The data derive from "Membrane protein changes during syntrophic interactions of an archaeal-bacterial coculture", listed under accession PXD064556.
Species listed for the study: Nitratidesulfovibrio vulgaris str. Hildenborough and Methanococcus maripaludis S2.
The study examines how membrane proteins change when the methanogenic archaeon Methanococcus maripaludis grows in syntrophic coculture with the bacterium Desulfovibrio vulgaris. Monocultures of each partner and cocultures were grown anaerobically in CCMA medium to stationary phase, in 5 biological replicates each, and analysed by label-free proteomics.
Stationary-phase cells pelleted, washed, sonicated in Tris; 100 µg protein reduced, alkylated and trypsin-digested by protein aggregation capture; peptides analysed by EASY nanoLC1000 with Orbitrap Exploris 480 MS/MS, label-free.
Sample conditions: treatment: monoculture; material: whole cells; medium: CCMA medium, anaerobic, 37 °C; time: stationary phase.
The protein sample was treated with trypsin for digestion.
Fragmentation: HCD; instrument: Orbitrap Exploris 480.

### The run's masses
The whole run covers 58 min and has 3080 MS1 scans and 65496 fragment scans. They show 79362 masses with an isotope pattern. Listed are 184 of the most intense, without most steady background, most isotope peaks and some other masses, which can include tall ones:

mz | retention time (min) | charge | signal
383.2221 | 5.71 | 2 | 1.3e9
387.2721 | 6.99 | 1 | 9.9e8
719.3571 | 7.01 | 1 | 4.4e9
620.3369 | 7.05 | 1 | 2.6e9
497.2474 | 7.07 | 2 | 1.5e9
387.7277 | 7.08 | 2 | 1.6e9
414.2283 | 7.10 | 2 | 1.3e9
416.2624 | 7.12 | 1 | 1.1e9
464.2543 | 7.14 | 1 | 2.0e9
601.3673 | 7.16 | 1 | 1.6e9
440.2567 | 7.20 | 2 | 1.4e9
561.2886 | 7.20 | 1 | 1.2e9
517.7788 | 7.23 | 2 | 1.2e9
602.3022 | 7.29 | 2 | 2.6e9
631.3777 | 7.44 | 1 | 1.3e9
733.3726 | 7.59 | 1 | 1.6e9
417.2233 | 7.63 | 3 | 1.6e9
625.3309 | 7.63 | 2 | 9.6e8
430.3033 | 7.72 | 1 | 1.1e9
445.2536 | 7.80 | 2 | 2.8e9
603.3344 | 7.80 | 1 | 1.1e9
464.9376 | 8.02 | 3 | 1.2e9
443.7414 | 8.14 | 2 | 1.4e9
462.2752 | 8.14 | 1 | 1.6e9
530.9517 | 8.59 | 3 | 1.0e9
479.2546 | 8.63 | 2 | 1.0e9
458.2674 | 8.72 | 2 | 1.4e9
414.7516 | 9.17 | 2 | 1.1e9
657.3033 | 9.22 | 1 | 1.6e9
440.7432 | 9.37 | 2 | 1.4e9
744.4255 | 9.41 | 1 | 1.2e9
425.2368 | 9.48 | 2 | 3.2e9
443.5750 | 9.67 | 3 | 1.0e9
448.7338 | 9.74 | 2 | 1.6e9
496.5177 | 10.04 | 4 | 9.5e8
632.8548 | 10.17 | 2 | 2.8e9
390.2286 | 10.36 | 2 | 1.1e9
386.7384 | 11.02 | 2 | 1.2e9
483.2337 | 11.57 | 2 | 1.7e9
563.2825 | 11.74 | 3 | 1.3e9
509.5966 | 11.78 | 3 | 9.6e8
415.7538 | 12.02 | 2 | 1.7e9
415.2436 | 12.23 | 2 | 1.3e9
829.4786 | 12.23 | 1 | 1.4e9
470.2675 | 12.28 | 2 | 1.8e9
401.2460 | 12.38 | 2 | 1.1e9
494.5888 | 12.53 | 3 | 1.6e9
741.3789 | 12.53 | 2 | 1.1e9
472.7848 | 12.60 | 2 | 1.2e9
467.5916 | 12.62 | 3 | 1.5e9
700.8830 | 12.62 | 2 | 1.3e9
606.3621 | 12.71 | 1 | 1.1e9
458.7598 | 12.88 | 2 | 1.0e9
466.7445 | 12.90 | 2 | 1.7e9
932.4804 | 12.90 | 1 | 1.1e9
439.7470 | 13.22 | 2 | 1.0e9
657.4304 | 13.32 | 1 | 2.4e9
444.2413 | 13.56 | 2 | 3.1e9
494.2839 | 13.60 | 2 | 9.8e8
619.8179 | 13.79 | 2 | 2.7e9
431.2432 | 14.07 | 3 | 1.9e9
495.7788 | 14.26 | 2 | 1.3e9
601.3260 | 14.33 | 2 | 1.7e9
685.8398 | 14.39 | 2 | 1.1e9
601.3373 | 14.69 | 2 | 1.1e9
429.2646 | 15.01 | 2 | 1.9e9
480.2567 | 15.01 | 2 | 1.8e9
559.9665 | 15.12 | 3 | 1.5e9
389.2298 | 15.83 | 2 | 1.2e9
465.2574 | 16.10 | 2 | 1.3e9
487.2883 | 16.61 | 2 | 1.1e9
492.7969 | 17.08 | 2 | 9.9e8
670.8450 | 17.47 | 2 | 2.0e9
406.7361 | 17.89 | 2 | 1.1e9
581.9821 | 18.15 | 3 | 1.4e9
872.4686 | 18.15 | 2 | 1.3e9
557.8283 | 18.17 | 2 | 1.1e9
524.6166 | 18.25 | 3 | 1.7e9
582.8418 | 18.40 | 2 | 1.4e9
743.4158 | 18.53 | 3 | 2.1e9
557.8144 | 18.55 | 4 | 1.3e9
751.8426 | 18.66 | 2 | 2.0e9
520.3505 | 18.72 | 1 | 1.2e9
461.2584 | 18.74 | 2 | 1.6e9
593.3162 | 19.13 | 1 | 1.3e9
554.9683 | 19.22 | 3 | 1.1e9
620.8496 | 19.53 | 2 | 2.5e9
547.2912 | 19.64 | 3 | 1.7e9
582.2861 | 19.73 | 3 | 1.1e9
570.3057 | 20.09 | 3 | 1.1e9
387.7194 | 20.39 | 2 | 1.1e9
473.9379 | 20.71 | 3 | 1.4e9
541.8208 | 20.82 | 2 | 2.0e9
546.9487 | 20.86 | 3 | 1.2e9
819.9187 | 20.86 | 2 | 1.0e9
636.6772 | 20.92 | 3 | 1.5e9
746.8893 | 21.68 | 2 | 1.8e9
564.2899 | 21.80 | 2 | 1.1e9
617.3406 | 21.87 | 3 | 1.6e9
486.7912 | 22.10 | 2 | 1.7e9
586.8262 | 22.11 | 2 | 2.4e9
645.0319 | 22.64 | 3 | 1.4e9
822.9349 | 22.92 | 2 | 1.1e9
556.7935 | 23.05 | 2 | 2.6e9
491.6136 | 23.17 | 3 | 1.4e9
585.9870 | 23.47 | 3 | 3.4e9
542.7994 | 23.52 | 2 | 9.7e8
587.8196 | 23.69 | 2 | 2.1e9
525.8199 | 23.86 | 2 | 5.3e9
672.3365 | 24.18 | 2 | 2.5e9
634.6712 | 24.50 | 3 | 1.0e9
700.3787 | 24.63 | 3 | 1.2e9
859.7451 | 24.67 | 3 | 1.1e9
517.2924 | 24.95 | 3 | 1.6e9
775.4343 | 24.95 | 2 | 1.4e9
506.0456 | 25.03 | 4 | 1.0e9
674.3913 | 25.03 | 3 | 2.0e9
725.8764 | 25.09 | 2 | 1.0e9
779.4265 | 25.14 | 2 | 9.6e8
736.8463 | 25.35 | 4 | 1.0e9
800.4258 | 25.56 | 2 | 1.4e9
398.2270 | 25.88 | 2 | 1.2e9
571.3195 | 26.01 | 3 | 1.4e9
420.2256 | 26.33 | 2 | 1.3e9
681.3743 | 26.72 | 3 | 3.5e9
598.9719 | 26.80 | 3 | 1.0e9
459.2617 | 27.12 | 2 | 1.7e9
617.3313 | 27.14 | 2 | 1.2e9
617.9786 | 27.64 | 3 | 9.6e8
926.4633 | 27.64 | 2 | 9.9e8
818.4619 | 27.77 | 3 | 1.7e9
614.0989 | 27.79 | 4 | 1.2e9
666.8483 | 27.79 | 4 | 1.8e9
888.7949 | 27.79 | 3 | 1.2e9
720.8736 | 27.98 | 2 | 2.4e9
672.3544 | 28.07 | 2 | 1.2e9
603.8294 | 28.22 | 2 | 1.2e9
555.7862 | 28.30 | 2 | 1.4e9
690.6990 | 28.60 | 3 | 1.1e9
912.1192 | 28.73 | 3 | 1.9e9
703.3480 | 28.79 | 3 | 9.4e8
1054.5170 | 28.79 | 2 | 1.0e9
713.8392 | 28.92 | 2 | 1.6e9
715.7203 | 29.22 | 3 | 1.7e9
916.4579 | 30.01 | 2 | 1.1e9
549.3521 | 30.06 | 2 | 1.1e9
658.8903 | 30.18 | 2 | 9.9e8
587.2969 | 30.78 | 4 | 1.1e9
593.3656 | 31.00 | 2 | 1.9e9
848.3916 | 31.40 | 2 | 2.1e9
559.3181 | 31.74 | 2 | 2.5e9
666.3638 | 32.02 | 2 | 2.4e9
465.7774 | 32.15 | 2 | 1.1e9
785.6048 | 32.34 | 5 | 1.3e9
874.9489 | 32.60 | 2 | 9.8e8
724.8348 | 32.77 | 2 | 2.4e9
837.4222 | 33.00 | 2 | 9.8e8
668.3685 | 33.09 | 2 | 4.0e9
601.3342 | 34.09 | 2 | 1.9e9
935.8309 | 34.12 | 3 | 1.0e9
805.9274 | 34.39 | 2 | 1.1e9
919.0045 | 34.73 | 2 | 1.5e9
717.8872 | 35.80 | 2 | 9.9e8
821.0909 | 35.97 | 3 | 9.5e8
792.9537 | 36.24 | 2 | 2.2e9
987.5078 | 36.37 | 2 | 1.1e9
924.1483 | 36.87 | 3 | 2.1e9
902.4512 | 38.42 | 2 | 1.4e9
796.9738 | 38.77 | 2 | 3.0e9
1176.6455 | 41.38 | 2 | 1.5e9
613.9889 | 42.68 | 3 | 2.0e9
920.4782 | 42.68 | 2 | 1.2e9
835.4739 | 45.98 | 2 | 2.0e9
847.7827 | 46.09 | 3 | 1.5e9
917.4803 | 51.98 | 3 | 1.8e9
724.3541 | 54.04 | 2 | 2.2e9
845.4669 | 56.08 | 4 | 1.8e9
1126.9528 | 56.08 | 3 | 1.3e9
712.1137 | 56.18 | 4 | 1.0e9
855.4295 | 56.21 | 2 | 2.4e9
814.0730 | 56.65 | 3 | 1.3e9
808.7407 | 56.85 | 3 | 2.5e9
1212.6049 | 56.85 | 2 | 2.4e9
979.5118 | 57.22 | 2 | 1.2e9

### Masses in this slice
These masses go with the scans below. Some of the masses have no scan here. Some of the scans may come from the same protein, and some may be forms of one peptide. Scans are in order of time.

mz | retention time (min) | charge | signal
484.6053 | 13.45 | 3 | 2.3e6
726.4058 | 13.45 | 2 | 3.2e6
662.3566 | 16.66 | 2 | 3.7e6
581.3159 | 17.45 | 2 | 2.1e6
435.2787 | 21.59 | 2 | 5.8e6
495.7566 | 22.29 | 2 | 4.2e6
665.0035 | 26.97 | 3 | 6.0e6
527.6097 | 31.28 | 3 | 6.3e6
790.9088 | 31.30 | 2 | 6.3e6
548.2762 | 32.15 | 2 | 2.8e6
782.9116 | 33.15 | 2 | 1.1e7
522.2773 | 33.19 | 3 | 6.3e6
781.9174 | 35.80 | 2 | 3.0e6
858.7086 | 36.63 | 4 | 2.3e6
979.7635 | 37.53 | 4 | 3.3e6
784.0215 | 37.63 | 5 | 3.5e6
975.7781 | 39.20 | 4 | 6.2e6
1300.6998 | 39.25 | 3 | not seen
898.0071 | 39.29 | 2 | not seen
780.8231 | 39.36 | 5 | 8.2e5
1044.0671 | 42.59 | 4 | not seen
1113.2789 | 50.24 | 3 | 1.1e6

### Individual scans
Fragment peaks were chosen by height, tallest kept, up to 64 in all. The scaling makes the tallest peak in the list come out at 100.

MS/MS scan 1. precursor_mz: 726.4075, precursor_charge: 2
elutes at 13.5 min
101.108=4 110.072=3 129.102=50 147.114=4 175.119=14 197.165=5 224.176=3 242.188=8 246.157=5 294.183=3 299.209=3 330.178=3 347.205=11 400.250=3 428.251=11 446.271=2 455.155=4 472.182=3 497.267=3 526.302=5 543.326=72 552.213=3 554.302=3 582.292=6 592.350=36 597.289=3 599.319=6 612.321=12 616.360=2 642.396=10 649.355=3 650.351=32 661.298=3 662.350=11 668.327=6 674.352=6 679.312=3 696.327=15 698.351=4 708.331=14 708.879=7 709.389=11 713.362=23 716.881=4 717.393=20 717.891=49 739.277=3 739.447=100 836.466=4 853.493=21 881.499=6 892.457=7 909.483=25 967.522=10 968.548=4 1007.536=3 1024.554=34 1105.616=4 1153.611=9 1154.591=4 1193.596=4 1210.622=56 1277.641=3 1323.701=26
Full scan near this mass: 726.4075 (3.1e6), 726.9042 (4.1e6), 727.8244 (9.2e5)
Sequence: KLGEGNNPVPVTAR (99%)
Ions assigned:
739.447 y7
543.326 y5
1210.622 y12
717.891 precursor-NH3^2+
1024.554 y10
1323.701 y13
909.483 b9
713.362 b7
853.493 y8
717.393 precursor-H2O^2+
696.327 b7-NH3
175.119 y1
662.350 y13^2+
347.205 y3
428.251 b4
967.522 y9
642.396 y6
1153.611 y11
242.188 b2
892.457 b9-NH3
599.319 b6
582.292 b6-NH3
526.302 y5-NH3
246.157 y2
101.108 a1
1105.616 b11
1193.596 y12-NH3
836.466 y8-NH3
294.183 internal PVP
224.176 b2-H2O
1007.536 y10-NH3
330.178 y3-NH3
299.209 b3
446.271 y4

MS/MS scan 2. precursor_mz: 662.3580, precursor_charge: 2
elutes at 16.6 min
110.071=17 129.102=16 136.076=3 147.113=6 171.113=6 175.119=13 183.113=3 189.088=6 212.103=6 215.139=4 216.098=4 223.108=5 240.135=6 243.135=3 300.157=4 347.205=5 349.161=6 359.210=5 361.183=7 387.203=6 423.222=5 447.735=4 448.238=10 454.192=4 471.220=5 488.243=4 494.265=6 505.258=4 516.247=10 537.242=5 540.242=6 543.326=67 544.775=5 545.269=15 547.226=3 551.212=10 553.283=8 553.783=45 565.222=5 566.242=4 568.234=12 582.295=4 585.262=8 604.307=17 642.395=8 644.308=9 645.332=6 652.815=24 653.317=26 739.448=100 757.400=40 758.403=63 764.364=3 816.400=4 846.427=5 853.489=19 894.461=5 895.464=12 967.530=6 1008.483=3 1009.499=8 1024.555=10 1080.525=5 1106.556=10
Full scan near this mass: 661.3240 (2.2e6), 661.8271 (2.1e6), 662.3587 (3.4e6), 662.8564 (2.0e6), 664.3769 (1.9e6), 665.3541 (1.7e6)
Relative to scan 1, the neutral mass is about 128.10 Da lighter. Shared peaks include that scan's y1, y3, y5, y6, y7, y8, y9 and y10. Moved by the same mass: scan 1's b3 to 171.113 (b2 here), b4 to 300.157 (b3 here), b6 to 471.220 (b5 here), b7 to 585.262 (b6 here).
Sequence: LGEGNNPVPVTAR (99%)
Ions assigned:
739.448 y7
543.326 y5
853.489 y8
175.119 y1
568.234 b6-NH3
1024.555 y10
585.262 b6
642.395 y6
171.113 b2
967.530 y9
471.220 b5
347.205 y3
454.192 b5-NH3
300.157 b3
764.364 b8-NH3

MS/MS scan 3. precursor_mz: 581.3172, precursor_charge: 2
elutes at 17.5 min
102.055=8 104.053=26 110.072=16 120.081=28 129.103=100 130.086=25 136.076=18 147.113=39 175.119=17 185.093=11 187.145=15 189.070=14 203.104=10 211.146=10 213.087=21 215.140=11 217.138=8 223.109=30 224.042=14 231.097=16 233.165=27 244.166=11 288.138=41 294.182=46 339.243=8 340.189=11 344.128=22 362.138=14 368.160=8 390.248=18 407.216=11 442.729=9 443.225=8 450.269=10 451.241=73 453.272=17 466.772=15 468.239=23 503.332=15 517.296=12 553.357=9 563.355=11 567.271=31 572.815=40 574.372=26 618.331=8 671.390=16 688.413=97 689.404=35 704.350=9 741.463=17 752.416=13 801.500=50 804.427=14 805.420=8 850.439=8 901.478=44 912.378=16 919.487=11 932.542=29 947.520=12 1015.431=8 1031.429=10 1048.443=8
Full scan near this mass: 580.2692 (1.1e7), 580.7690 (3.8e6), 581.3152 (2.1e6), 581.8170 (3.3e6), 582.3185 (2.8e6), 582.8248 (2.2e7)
Sequence: FLPDGSELRK (80%) or anything else (20%)
Ions assigned:
129.103 y1-H2O
451.241 y8^2+
901.478 y8
147.113 y1
689.404 y6
120.081 Imm-F
233.165 a2
130.086 y1-NH3
671.390 y6-H2O
804.427 y7
442.729 y8-NH3^2+
102.055 Imm-E

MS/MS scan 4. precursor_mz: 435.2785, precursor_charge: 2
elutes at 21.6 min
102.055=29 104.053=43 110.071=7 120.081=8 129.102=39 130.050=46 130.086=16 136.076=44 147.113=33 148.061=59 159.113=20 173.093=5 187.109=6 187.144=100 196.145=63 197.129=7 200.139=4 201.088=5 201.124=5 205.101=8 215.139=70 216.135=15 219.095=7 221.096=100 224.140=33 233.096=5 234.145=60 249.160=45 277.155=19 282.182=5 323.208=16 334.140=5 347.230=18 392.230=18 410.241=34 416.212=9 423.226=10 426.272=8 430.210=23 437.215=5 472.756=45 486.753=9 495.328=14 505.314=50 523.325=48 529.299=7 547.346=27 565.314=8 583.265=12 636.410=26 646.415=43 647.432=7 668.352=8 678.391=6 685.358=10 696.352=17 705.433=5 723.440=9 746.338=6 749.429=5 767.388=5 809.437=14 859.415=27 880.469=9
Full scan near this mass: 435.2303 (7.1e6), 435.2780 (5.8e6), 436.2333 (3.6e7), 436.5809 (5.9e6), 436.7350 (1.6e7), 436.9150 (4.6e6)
Sequence: IKSPPLSK (45%) or anything else (55%)
Ions assigned:
234.145 y2
505.314 b5-H2O
523.325 b5
129.102 y1-H2O
147.113 y1
636.410 b6
347.230 y3
130.086 y1-NH3
216.135 y2-H2O
495.328 a5
723.440 b7
426.272 b4
705.433 b7-H2O

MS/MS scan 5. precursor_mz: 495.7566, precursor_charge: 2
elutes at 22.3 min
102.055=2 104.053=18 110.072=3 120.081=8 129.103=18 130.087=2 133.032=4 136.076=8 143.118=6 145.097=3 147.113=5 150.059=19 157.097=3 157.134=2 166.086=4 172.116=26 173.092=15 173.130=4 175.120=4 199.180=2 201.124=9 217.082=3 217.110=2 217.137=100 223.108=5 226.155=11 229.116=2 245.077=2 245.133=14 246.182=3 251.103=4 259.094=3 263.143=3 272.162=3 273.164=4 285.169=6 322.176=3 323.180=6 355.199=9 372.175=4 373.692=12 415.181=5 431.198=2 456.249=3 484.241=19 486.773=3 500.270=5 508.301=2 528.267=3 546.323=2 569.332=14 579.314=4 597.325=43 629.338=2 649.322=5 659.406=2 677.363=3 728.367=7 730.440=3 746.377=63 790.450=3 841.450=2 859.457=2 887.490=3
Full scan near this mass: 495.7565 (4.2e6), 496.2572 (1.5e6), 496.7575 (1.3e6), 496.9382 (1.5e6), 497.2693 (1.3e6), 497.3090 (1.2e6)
Sequence: MIPKEEIM (95%)
Ions assigned:
217.137 a2
746.377 y6
597.325 internal PKEEI
150.059 y1
484.241 internal PKEE
104.053 Imm-M
245.133 b2
373.692 y6^2+
226.155 internal PK
355.199 internal PKE
728.367 b6
500.270 internal KEEI
649.322 y5
372.175 internal EEI
263.143 y2
259.094 internal EE
102.055 Imm-E
859.457 y7
841.450 b7

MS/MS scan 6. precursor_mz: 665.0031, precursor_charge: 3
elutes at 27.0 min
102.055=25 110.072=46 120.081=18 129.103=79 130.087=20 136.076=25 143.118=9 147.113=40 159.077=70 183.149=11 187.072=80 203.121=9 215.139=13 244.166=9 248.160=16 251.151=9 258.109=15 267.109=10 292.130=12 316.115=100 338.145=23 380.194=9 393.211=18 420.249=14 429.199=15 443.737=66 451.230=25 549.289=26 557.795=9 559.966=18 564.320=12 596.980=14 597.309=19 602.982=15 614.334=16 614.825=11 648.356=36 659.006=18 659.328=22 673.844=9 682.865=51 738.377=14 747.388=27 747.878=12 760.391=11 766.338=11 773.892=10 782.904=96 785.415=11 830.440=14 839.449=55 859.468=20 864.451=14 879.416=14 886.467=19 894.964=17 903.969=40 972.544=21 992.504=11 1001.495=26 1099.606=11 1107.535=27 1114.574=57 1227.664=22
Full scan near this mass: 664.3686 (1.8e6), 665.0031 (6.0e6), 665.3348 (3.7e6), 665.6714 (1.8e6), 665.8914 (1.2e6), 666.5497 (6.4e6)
Sequence: DAEIAEHILDTHVETATK (99%)
Ions assigned:
316.115 b3
782.904 y14^2+
187.072 b2
129.103 y1-H2O
159.077 a2
443.737 y8^2+
1114.574 y10
839.449 y15^2+
682.865 y12^2+
110.072 Imm-H
903.969 y16^2+
147.113 y1
648.356 y6
1107.535 b10
747.388 y13^2+
549.289 y5
1001.495 y9
102.055 Imm-E
451.230 internal IAEH
338.145 internal AEH
1227.664 y11
659.328 precursor-NH3^3+
130.087 y1-NH3
886.467 y8
393.211 y7^2+
659.006 precursor-H2O^3+
559.966 y15^3+
894.964 y16-H2O^2+
614.334 y11^2+
248.160 y2
602.982 y16^3+
429.199 b4
420.249 y4
830.440 y15-H2O^2+
738.377 y13-H2O^2+
879.416 b8
992.504 b9
766.338 b7
785.415 y7
267.109 internal EH
773.892 y14-H2O^2+
251.151 internal HI
380.194 internal EHI
557.795 y10^2+

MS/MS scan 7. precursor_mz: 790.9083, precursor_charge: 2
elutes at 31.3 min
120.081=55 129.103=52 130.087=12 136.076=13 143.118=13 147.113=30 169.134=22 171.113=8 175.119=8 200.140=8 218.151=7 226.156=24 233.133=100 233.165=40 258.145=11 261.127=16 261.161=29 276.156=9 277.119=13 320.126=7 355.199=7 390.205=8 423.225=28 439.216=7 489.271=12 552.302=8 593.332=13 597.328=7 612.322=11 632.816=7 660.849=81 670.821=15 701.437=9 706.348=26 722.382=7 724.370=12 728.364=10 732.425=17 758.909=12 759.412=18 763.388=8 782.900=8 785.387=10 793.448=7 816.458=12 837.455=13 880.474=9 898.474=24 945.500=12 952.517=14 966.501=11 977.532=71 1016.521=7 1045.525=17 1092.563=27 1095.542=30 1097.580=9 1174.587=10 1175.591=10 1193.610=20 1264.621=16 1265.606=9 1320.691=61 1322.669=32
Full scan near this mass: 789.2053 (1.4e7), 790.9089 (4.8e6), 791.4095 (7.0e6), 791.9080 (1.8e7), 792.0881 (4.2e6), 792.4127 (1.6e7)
Sequence: M[Oxidation]IPKEEIMGIFEK (99%)
Ions assigned:
233.133 a2
660.849 y11^2+
1320.691 y11
120.081 Imm-F
129.103 y1-H2O
1095.542 y9
147.113 y1
423.225 y3
226.156 internal PK
759.412 precursor-CH4SO^2+ M+1
261.127 b2
837.455 y7
143.118 internal GI-CO
593.332 y5
277.119 internal FE
724.370 y6
130.087 y1-NH3
758.909 precursor-CH4SO^2+
612.322 y10^2+
966.501 y8
258.145 y2-H2O
728.364 internal PKEEIM
276.156 y2
171.113 internal GI
597.328 internal PKEEI
355.199 internal PKE
Apparently also in the isolation window: LFETDPSGALIEYK, 2+, precursor 791.91. Ions: b2 261.161, b3 390.205, y3 439.216, y4 552.302, y7 793.448, y8 880.474, y9 977.532, y10 1092.563, y11 1193.610

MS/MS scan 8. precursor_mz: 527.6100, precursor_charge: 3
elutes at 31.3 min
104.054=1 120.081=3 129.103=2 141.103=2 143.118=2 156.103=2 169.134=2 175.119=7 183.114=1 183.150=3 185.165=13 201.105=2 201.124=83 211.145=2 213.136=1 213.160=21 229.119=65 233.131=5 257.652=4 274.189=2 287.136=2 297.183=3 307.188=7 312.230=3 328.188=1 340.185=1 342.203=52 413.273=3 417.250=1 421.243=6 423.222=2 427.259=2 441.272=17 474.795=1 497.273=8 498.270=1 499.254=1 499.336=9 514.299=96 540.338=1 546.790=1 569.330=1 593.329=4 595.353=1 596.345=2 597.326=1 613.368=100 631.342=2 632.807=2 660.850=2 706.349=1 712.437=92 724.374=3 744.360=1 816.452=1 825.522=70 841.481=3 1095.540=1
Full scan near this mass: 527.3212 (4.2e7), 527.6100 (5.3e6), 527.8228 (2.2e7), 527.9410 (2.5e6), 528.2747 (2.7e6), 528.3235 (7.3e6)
Same neutral mass as scan 7, in a different charge state and at about the same time. Recurring here: scan 7's y3, y5, y6, y9 and y11^2+.
Sequence: M[Oxidation]IPKEEIMGIFEK (90%)
Ions assigned:
233.131 a2
593.329 y5
120.081 Imm-F
724.374 y6
129.103 y1-H2O
660.850 y11^2+
423.222 y3
1095.540 y9
744.360 b6
104.054 Imm-M
Apparently also in the isolation window: DILVVPIER, 2+, precursor 527.32. Ions: y1 175.119, b2 229.119, b3 342.203, b4 441.272, y4 514.299, b5 540.338, y5 613.368, y6 712.437, y7 825.522

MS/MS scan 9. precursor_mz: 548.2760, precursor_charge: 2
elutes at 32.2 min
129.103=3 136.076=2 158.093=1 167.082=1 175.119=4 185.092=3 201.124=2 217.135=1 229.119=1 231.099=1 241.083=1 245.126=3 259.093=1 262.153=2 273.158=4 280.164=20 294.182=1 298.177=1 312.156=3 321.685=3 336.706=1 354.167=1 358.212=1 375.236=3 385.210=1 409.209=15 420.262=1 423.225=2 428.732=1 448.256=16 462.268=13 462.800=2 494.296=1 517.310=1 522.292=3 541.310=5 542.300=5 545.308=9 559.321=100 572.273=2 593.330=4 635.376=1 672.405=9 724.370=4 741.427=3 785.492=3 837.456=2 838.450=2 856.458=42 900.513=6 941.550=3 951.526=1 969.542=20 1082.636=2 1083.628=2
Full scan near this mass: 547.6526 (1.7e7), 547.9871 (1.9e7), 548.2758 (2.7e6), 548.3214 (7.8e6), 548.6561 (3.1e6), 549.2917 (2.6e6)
Against scan 7, the neutral mass is about 485.26 Da lighter. Recurring here: scan 7's y3, y5, y6 and y7.
Sequence: EEIMGIFEK (90%)
Ions assigned:
724.370 y6
593.330 y5
129.103 y1-H2O
423.225 y3
837.456 y7
259.093 b2
354.167 b3-H2O
241.083 b2-H2O
231.099 a2
Apparently also in the isolation window: KGVYPPVDILPSLSR, 3+, precursor 547.65. Ions: y1 175.119, y2 262.153, y3 375.236, b4 448.256, y4 462.268, b5 545.308, y5 559.321, y6 672.405, b7 741.427, y7 785.492, b8 856.458, y8 900.513, b9 969.542

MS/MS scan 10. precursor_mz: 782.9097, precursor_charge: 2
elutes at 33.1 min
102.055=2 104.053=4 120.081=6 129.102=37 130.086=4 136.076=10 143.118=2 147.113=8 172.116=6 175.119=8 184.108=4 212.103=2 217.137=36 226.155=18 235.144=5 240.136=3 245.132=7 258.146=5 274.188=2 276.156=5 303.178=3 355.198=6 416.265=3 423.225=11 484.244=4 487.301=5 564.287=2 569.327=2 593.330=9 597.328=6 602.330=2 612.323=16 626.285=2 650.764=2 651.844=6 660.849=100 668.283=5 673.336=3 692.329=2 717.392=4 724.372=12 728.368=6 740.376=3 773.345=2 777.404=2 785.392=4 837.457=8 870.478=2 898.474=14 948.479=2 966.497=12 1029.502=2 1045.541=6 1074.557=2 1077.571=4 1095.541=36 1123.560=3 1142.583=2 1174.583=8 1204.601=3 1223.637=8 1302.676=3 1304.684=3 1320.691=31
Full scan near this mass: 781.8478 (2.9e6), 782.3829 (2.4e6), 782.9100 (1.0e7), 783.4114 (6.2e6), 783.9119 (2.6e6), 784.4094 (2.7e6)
Relative to scan 7, the neutral mass is about 16.00 Da lighter. Shared peaks include scan 7's y5, y6, y7, y8, y9, y10^2+, y11 and y11^2+. Shifted by that mass: scan 7's b2 to 245.132.
Sequence: MIPKEEIMGIFEK (99%)
Ions assigned:
660.849 y11^2+
129.102 y1-H2O
1095.541 y9
217.137 a2
1320.691 y11
226.155 internal PK
612.323 y10^2+
966.497 y8
724.372 y6
423.225 y3
593.330 y5
1223.637 y10
147.113 y1
837.457 y7
245.132 b2
728.368 b6
355.198 internal PKE
120.081 Imm-F
597.328 internal PKEEI
651.844 y11-H2O^2+
258.146 y2-H2O
276.156 y2
130.086 y1-NH3
104.053 Imm-M
484.244 internal PKEE
717.392 y12^2+
1302.676 y11-H2O
948.479 y8-H2O
102.055 Imm-E

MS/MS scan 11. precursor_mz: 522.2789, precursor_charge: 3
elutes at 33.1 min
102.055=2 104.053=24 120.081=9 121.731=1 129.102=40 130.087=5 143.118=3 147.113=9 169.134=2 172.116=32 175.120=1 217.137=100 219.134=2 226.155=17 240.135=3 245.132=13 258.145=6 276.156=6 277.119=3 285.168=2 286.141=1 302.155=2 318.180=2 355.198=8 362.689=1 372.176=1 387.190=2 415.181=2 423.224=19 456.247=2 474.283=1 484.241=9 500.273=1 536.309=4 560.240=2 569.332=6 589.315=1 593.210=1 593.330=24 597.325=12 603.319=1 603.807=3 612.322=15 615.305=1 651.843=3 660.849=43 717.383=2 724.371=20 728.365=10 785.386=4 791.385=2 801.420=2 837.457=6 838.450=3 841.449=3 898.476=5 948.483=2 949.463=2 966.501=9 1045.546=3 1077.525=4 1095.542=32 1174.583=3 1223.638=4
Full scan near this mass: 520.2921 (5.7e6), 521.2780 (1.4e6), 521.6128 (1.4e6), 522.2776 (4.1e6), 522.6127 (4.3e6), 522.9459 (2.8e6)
Same neutral mass as scan 10, at another charge and at about the same time. The peaks in common include that scan's y5, y6, y7, y8, y9, y10, y10^2+ and y11^2+.
Sequence: MIPKEEIMGIFEK (99%)
Ions assigned:
217.137 a2
660.849 y11^2+
129.102 y1-H2O
1095.542 y9
593.330 y5
104.053 Imm-M
724.371 y6
423.224 y3
226.155 internal PK
612.322 y10^2+
245.132 b2
597.325 internal PKEEI
728.365 b6
966.501 y8
484.241 internal PKEE
120.081 Imm-F
147.113 y1
355.198 internal PKE
276.156 y2
258.145 y2-H2O
837.457 y7
130.087 y1-NH3
1223.638 y10
1077.525 y9-H2O
536.309 y4
277.119 internal FE
651.843 y11-H2O^2+
603.807 y10-NH3^2+
841.449 b7
102.055 Imm-E
949.463 y8-NH3
302.155 internal IMG
948.483 y8-H2O
387.190 internal KEE
318.180 internal GIF
500.273 internal KEEI
372.176 internal EEI
362.689 y6^2+
603.319 y10-H2O^2+

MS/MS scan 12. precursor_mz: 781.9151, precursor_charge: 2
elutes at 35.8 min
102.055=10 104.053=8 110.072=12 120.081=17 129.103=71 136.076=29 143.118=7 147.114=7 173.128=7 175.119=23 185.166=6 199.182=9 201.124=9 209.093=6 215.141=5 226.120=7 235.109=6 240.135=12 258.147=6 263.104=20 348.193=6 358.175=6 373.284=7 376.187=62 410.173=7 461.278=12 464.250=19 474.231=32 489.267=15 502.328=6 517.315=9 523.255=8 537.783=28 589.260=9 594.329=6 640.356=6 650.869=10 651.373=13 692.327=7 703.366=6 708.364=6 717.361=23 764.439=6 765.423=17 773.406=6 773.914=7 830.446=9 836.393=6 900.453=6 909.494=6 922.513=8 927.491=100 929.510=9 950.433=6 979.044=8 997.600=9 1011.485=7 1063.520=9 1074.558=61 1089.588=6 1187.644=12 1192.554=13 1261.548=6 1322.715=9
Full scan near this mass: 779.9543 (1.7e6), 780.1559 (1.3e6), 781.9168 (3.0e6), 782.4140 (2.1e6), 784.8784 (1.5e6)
Sequence: FDLIFPLKDSPDR (99%)
Ions assigned:
927.491 y8
376.187 b3
1074.558 y9
474.231 y4
537.783 y9^2+
175.119 y1
717.361 y6
263.104 b2
464.250 y8^2+
120.081 Imm-F
489.267 b4
651.373 y11^2+ M+1
1187.644 y10
461.278 a4
650.869 y11^2+
589.260 y5
830.446 y7
773.914 precursor-NH3^2+ M+1
358.175 b3-H2O
773.406 precursor-NH3^2+
594.329 y10^2+
235.109 a2
348.193 a3
1089.588 b9

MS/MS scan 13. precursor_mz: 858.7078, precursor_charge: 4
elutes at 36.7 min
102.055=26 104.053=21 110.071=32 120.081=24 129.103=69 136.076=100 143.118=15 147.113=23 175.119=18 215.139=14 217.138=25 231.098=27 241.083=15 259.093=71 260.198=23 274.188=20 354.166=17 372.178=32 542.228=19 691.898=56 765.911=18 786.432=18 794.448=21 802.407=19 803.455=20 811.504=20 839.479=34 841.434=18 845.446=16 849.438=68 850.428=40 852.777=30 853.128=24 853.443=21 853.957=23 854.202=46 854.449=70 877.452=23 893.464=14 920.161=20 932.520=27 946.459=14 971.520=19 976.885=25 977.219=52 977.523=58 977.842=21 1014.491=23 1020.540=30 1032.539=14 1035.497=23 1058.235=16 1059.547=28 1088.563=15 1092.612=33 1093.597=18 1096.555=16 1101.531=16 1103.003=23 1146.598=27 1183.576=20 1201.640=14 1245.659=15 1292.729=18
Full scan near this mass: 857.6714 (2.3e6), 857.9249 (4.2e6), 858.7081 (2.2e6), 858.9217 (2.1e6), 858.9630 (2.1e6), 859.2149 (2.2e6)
Sequence: EEIMGIFEKYNKDEVTIVTVGSHTSLHILK as its M+1 isotope (85%) or anything else (15%)
Ions assigned:
136.076 Imm-Y
259.093 b2
854.449 precursor-NH3^4+ M+1
129.103 y1-H2O
977.219 y26^3+ M+1
854.202 precursor-NH3^4+
1092.612 y10
110.071 Imm-H
372.178 b3
1020.540 y27^3+
231.098 a2
102.055 a1
976.885 y26^3+
120.081 Imm-F
853.957 precursor-H2O^4+
147.113 y1
260.198 y2
104.053 Imm-M
811.504 y7
803.455 y15^2+
920.161 y24^3+
542.228 b5-H2O
1292.729 y12
354.166 b3-H2O
1058.235 y28^3+
241.083 b2-H2O

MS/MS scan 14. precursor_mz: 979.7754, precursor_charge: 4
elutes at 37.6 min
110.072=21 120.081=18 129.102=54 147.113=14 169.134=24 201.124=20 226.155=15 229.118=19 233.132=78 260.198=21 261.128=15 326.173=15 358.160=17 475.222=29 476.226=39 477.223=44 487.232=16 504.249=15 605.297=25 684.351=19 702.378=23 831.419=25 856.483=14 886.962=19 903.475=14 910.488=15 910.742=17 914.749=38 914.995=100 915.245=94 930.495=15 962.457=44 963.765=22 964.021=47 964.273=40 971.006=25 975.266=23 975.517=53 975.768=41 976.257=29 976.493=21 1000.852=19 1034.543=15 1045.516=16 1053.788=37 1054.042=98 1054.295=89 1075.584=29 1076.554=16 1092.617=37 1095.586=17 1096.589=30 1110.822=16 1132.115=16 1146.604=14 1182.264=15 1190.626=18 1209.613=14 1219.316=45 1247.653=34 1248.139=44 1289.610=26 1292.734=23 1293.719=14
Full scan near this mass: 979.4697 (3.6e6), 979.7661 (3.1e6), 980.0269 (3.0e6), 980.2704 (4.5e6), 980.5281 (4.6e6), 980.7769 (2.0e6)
Sequence: M[Oxidation]IPKEEIMGIFEKYNKDEVTIVTVGSHTSLHILK (50%) or MIPKEEIM[Oxidation]GIFEKYNKDEVTIVTVGSHTSLHILK (10%) or anything else (40%)
Localization is not certain.
Ions assigned (best match):
914.995 y32^4+ M+1
915.245 y32^4+ M+2
233.132 a2
129.102 y1-H2O
975.517 precursor-NH3^4+
1219.316 y32^3+
975.768 precursor-NH3^4+ M+1
914.749 y32^4+
1092.617 y10
1075.584 y10-NH3
975.266 precursor-H2O^4+
1292.734 y12
110.072 Imm-H
260.198 y2
120.081 Imm-F
1045.516 b9
261.128 b2
147.113 y1

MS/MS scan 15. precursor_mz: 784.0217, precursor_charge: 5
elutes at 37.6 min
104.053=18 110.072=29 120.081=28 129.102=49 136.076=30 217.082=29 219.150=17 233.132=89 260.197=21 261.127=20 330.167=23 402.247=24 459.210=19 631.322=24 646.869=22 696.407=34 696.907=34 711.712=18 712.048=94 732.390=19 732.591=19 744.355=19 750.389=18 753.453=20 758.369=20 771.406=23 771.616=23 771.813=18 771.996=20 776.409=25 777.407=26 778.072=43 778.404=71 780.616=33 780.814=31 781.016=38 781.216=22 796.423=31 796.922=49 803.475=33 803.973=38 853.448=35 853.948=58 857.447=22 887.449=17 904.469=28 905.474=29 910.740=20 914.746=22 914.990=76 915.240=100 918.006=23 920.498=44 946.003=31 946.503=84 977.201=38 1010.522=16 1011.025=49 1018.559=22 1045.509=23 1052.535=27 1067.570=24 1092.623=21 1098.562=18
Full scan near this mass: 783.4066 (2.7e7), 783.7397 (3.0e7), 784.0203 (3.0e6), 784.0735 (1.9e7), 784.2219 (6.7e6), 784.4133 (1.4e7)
Sequence: M[Oxidation]IPKEEIMGIFEKYNKDEVTIVTVGSHTSLHILK (90%)
Ions assigned:
233.132 a2
129.102 y1-H2O
803.973 y15^2+ M+1
781.016 precursor-NH3^5+ M+2
696.907 y13^2+ M+1
696.407 y13^2+
780.616 precursor-NH3^5+
803.475 y15^2+
780.814 precursor-NH3^5+ M+1
136.076 Imm-Y
110.072 Imm-H
120.081 Imm-F
1045.509 b9
646.869 y12^2+
781.216 precursor-NH3^5+ M+3
1018.559 y9-NH3
857.447 b7
260.197 y2
1092.623 y10
261.127 b2
744.355 b6
104.053 Imm-M
1098.562 b29^3+
Apparently also in the isolation window: TDLEGKNPLEYALQDMKGIGR, 3+, precursor 783.40. Ions: b2 217.082, b3 330.167, y4 402.247, b4 459.210, b7 758.369, y7 776.409, y8 904.469

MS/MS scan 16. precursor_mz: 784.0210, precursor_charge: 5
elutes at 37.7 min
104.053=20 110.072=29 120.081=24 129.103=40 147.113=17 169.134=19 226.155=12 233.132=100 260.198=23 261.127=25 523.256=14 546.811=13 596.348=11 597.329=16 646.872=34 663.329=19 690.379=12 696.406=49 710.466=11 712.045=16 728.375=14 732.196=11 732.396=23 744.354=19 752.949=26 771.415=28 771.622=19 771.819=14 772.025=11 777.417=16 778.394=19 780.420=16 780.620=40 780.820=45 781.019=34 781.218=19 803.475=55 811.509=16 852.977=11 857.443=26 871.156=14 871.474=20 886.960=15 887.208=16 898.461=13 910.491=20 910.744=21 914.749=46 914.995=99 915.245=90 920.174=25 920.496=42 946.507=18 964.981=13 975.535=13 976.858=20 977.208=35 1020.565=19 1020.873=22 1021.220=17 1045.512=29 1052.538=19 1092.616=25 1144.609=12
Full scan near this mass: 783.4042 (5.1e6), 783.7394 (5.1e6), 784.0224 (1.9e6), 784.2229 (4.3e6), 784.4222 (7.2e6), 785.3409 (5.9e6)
Same precursor as scan 15 and at about the same time. Shared peaks include scan 15's b6, b7, b9, y2, y10, y12^2+, y13^2+ and y15^2+.
Sequence: M[Oxidation]IPKEEIMGIFEKYNKDEVTIVTVGSHTSLHILK (98%)
Ions assigned:
233.132 a2
803.475 y15^2+
696.406 y13^2+
780.820 precursor-NH3^5+ M+1
129.103 y1-H2O
780.620 precursor-NH3^5+
781.019 precursor-NH3^5+ M+2
646.872 y12^2+
1045.512 b9
110.072 Imm-H
857.443 b7
752.949 y14^2+
920.174 y24^3+
1092.616 y10
261.127 b2
120.081 Imm-F
260.198 y2
976.858 y26^3+
104.053 Imm-M
744.354 b6
781.218 precursor-NH3^5+ M+3
1020.565 y27^3+
147.113 y1
780.420 precursor-H2O^5+
811.509 y7
597.329 internal PKEEI
523.256 b9^2+
871.156 y23^3+
546.811 y10^2+
226.155 internal PK
596.348 y11^2+
710.466 y6

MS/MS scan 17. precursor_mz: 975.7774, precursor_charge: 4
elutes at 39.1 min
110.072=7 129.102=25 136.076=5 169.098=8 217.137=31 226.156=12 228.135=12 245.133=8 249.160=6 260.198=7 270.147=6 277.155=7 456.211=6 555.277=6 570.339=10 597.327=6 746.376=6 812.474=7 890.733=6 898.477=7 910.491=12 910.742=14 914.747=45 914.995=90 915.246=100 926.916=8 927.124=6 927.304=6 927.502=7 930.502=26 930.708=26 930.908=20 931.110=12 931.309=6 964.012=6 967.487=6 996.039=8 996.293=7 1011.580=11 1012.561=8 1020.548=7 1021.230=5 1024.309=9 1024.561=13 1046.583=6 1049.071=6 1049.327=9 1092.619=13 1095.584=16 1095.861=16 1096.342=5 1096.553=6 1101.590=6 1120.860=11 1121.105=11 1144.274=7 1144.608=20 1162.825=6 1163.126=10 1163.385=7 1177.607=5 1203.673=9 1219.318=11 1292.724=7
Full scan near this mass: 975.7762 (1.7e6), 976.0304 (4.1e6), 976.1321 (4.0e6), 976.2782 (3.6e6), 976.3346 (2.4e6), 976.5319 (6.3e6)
Relative to scan 16, the neutral mass is about 15.99 Da lighter. The peaks in common include that scan's y2, y10 and y27^3+. Shifted by that mass: that scan's b2 to 245.133.
Sequence: MIPKEEIMGIFEKYNKDEVTIVTVGSHTSLHILK (60%) or anything else (40%)
Ions assigned:
915.246 y32^4+ M+2
914.995 y32^4+ M+1
914.747 y32^4+
217.137 a2
129.102 y1-H2O
1144.608 y30^3+ M+1
1092.619 y10
1219.318 y32^3+
245.133 b2
110.072 Imm-H
260.198 y2
1144.274 y30^3+
1020.548 y27^3+
136.076 Imm-Y

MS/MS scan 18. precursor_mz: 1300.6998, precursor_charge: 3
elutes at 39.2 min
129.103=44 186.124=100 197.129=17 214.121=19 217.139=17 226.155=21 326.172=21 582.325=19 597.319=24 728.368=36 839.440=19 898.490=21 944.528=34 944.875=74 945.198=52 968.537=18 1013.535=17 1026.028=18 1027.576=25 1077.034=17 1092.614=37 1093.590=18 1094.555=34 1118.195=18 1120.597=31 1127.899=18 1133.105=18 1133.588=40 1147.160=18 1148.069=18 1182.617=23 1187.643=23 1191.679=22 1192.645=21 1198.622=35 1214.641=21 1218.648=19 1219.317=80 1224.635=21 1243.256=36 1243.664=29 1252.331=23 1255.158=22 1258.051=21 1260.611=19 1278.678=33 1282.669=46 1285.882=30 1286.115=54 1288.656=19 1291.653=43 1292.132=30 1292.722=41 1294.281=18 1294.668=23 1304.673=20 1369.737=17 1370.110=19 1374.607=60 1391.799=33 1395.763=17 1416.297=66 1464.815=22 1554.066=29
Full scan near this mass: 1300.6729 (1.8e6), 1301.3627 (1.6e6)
Sequence: MIPKEEIMGIFEKYNKDEVTIVTVGSHTSLHILK (60%) or anything else (40%)
Ions assigned:
1219.317 y32^3+
129.103 y1-H2O
1292.722 y12
1092.614 y10
728.368 b6
1391.799 y13
1294.668 precursor-H2O^3+
1191.679 y11
1464.815 y26^2+
1255.158 b21^2+
1304.673 b22^2+
1148.069 b19^2+
217.139 a2

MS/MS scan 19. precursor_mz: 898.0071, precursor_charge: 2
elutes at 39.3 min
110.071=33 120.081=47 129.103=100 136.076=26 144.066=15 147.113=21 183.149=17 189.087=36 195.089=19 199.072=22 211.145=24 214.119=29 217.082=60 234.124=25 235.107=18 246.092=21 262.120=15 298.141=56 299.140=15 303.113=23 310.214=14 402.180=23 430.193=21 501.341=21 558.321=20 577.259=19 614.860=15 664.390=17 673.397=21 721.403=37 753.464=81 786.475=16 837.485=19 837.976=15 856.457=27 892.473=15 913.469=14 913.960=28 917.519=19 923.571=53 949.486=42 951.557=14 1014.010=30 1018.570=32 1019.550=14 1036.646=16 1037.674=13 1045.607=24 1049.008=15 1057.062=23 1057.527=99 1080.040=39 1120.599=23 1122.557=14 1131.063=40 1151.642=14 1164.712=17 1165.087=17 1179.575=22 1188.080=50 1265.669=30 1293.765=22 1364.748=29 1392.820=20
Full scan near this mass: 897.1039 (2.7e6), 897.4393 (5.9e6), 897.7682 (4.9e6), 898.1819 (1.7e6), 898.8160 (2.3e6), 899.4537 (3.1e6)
Sequence: NMGVVEQIGIPAPLLSR as its M+1 isotope (99%)
Ions assigned:
753.464 y7
923.571 y9
303.113 b3
1120.599 b11-H2O
402.180 b4
1293.765 y12
246.092 b2
1392.820 y13
1164.712 y11
1036.646 y10

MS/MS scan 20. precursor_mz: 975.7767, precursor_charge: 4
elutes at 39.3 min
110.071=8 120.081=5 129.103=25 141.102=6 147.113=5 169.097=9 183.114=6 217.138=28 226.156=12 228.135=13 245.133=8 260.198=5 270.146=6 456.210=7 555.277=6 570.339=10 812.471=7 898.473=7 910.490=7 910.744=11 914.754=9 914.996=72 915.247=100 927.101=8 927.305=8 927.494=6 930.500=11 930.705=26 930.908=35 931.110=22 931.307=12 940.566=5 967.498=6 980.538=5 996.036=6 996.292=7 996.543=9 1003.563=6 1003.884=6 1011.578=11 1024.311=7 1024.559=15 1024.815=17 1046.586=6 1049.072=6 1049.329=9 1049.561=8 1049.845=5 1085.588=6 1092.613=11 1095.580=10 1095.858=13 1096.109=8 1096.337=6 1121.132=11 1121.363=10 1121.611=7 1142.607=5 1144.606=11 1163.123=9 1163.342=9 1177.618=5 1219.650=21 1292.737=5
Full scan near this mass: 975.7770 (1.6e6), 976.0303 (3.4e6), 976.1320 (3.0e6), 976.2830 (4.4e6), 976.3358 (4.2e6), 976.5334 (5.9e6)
Compared with scan 16, the neutral mass is about 15.99 Da lighter. Recurring here: that scan's y1, y2 and y10. Shifted by that mass: scan 16's b2 to 245.133.
Sequence: MIPKEEIMGIFEKYNKDEVTIVTVGSHTSLHILK (60%) or anything else (40%)
Ions assigned:
217.138 a2
129.103 y1-H2O
1092.613 y10
1096.109 y20^2+
245.133 b2
110.071 Imm-H
967.498 b16-H2O^2+
147.113 y1
1292.737 y12
260.198 y2
120.081 Imm-F
1142.607 b10

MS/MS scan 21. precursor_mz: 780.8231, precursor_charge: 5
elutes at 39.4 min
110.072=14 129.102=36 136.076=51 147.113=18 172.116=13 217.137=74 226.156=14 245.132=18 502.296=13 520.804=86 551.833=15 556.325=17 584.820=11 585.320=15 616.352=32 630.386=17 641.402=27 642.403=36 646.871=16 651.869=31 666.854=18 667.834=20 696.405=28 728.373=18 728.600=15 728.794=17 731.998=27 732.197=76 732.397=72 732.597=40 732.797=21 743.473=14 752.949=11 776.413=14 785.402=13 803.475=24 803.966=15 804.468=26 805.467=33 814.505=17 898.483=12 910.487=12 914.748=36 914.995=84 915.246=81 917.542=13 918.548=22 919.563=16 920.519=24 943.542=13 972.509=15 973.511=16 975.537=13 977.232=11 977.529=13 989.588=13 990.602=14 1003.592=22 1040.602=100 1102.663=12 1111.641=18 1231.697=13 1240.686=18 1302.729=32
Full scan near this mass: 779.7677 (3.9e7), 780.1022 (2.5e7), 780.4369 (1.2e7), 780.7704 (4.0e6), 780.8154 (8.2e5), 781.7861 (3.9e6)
Against scan 16, this peptide measures about 15.99 Da lighter. Recurring here: scan 16's y1, y12^2+, y13^2+, y14^2+ and y15^2+. Shifted by that mass: scan 16's b2 to 245.132, b6 to 728.373.
Sequence: MIPKEEIMGIFEKYNKDEVTIVTVGSHTSLHILK (90%)
Ions assigned:
732.197 y32^5+ M+1
217.137 a2
732.397 y32^5+ M+2
136.076 Imm-Y
732.597 y32^5+ M+3
129.102 y1-H2O
696.405 y13^2+
731.998 y32^5+
803.475 y15^2+
728.373 b6
147.113 y1
245.132 b2
646.871 y12^2+
110.072 Imm-H
502.296 y14^3+
752.949 y14^2+
Apparently also in the isolation window: YKLKIEEVVEAPEAIALEVAK, 3+, precursor 781.45. Ions: y6 630.386, y7 743.473, y8 814.505, y9 943.542, b8 1003.592, y10 1040.602, y11 1111.641, b10 1231.697, y12 1240.686, b11 1302.729

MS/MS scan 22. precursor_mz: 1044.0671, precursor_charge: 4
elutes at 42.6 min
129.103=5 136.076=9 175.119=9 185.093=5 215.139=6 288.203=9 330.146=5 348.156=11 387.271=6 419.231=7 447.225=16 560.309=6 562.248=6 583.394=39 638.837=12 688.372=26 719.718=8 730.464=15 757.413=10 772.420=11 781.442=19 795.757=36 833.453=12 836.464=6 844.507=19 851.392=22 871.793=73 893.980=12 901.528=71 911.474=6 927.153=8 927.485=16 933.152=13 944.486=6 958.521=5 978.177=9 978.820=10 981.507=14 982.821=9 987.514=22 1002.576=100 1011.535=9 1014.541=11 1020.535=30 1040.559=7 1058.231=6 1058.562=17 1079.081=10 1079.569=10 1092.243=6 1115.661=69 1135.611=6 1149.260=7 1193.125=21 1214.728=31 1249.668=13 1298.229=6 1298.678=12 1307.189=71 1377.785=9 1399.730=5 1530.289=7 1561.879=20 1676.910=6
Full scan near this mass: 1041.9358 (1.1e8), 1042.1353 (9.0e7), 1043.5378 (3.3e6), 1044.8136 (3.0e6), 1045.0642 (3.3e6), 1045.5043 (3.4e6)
Sequence: RYESSIDGLVRVPAKDQLELNIDPSYVITGNFPVVIR (99%)
Ions assigned:
1002.576 y9
901.528 y8
1115.661 y10
583.394 y5
1214.728 y11
688.372 b12^2+
851.392 b7
1561.879 y14
781.442 y14^2+
844.507 y7
447.225 internal PSYV
730.464 y6
893.980 b16^2+
638.837 b11^2+
348.156 internal PSY
772.420 b14^2+
1014.541 b18^2+
1079.081 b19^2+
757.413 b20^3+
136.076 Imm-Y
175.119 y1
1377.785 y12
288.203 y2
719.718 b19^3+
1135.611 b20^2+
1676.910 y15
560.309 internal PSYVI
215.139 internal IT
387.271 y3
836.464 b15^2+
330.146 internal PSY-H2O
185.093 internal PS

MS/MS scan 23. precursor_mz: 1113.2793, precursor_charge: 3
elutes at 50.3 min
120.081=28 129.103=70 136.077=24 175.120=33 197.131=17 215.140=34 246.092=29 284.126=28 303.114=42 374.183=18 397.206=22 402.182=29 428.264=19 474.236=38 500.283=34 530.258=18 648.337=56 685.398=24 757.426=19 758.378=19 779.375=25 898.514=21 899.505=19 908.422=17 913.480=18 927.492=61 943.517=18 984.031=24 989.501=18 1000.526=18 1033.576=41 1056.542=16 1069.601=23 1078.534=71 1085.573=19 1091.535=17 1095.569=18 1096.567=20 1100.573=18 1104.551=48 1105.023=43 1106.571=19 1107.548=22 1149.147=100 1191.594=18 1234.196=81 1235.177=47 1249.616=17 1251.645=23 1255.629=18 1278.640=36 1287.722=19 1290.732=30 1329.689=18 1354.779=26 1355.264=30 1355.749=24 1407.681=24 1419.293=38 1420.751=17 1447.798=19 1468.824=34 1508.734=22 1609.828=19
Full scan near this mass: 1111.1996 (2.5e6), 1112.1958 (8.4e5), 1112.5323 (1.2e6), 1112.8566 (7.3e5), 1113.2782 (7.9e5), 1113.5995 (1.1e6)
Against scan 12, this peptide measures about 1775.00 Da heavier. Recurring here: scan 12's y1, y4 and y8.
Sequence: NMGVVEQIGIPAPLLSRFDLIFPLKDSPDR (90%)
Ions assigned:
1149.147 y20^2+
1234.196 y22^2+
927.492 y8
303.114 b3
1419.293 y25^2+
474.236 y4
1468.824 y26^2+
175.120 y1
1290.732 y23^2+
402.182 b4
246.092 b2
120.081 Imm-F
1354.779 y24^2+
1056.542 y9-H2O
Apparently also in the isolation window: TILYNLTESIGLEMPGEFAK, 2+, precursor 1113.58. Ions: b2 215.140, y6 648.337, y7 779.375, y8 908.422, y10 1078.534, y12 1278.640, y14 1508.734

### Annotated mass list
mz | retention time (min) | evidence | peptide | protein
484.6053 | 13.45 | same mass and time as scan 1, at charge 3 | KLGEGNNPVPVTAR | Replicative DNA helicase Mcm (A0A7J9NUB6)
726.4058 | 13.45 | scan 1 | KLGEGNNPVPVTAR | Replicative DNA helicase Mcm (A0A7J9NUB6)
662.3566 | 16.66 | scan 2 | LGEGNNPVPVTAR | Replicative DNA helicase Mcm (A0A7J9NUB6)
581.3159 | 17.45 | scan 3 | FLPDGSELRK (uncertain) | Replicative DNA helicase Mcm (A0A7J9NUB6), if the peptide is right
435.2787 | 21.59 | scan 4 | IKSPPLSK (only a guess) | Replicative DNA helicase Mcm (A0A7J9NUB6), if the peptide is right
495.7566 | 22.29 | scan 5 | MIPKEEIM | purP
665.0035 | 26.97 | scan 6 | DAEIAEHILDTHVETATK | Replicative DNA helicase Mcm (A0A7J9NUB6)
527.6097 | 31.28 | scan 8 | M[Oxidation]IPKEEIMGIFEK | purP
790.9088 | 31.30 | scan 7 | M[Oxidation]IPKEEIMGIFEK | purP
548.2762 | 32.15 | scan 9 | EEIMGIFEK | purP
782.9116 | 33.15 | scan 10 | MIPKEEIMGIFEK | purP
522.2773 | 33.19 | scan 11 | MIPKEEIMGIFEK | purP
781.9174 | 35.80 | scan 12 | FDLIFPLKDSPDR | Replicative DNA helicase Mcm (A0A7J9NUB6)
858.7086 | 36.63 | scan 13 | EEIMGIFEKYNKDEVTIVTVGSHTSLHILK as its M+1 isotope | purP
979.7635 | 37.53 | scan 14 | M[Oxidation]IPKEEIMGIFEKYNKDEVTIVTVGSHTSLHILK (only a guess) | purP, if the peptide is right
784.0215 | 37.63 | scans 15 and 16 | M[Oxidation]IPKEEIMGIFEKYNKDEVTIVTVGSHTSLHILK | purP
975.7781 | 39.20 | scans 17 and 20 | MIPKEEIMGIFEKYNKDEVTIVTVGSHTSLHILK (uncertain) | purP, if the peptide is right
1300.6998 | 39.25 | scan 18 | MIPKEEIMGIFEKYNKDEVTIVTVGSHTSLHILK (uncertain) | purP, if the peptide is right
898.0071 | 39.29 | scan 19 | NMGVVEQIGIPAPLLSR as its M+1 isotope | Replicative DNA helicase Mcm (A0A7J9NUB6)
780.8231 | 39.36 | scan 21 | MIPKEEIMGIFEKYNKDEVTIVTVGSHTSLHILK | purP
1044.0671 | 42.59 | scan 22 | RYESSIDGLVRVPAKDQLELNIDPSYVITGNFPVVIR | a variant or close relative of purP
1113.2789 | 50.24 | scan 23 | NMGVVEQIGIPAPLLSRFDLIFPLKDSPDR | Replicative DNA helicase Mcm (A0A7J9NUB6)

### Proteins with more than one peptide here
- Scans 1, 2, 6, 12, 19 and 23: 6 peptides of Replicative DNA helicase Mcm (HNP85_000730, A0A7J9NUB6). These scans cover residues 448-477, 480-497 and 569-582 of its 710 residues. Scans 3 and 4 may belong here too.
- Scans 5, 7, 8, 9, 10, 11, 13, 15, 16, 21 and 22: 6 peptides of 5-formaminoimidazole-4-carboxamide-1-(beta)-D-ribofuranosyl 5'-monophosphate synthetase (purP, Q6LXH8) or of its close relatives. Scans 14, 17, 18 and 20 may belong here too.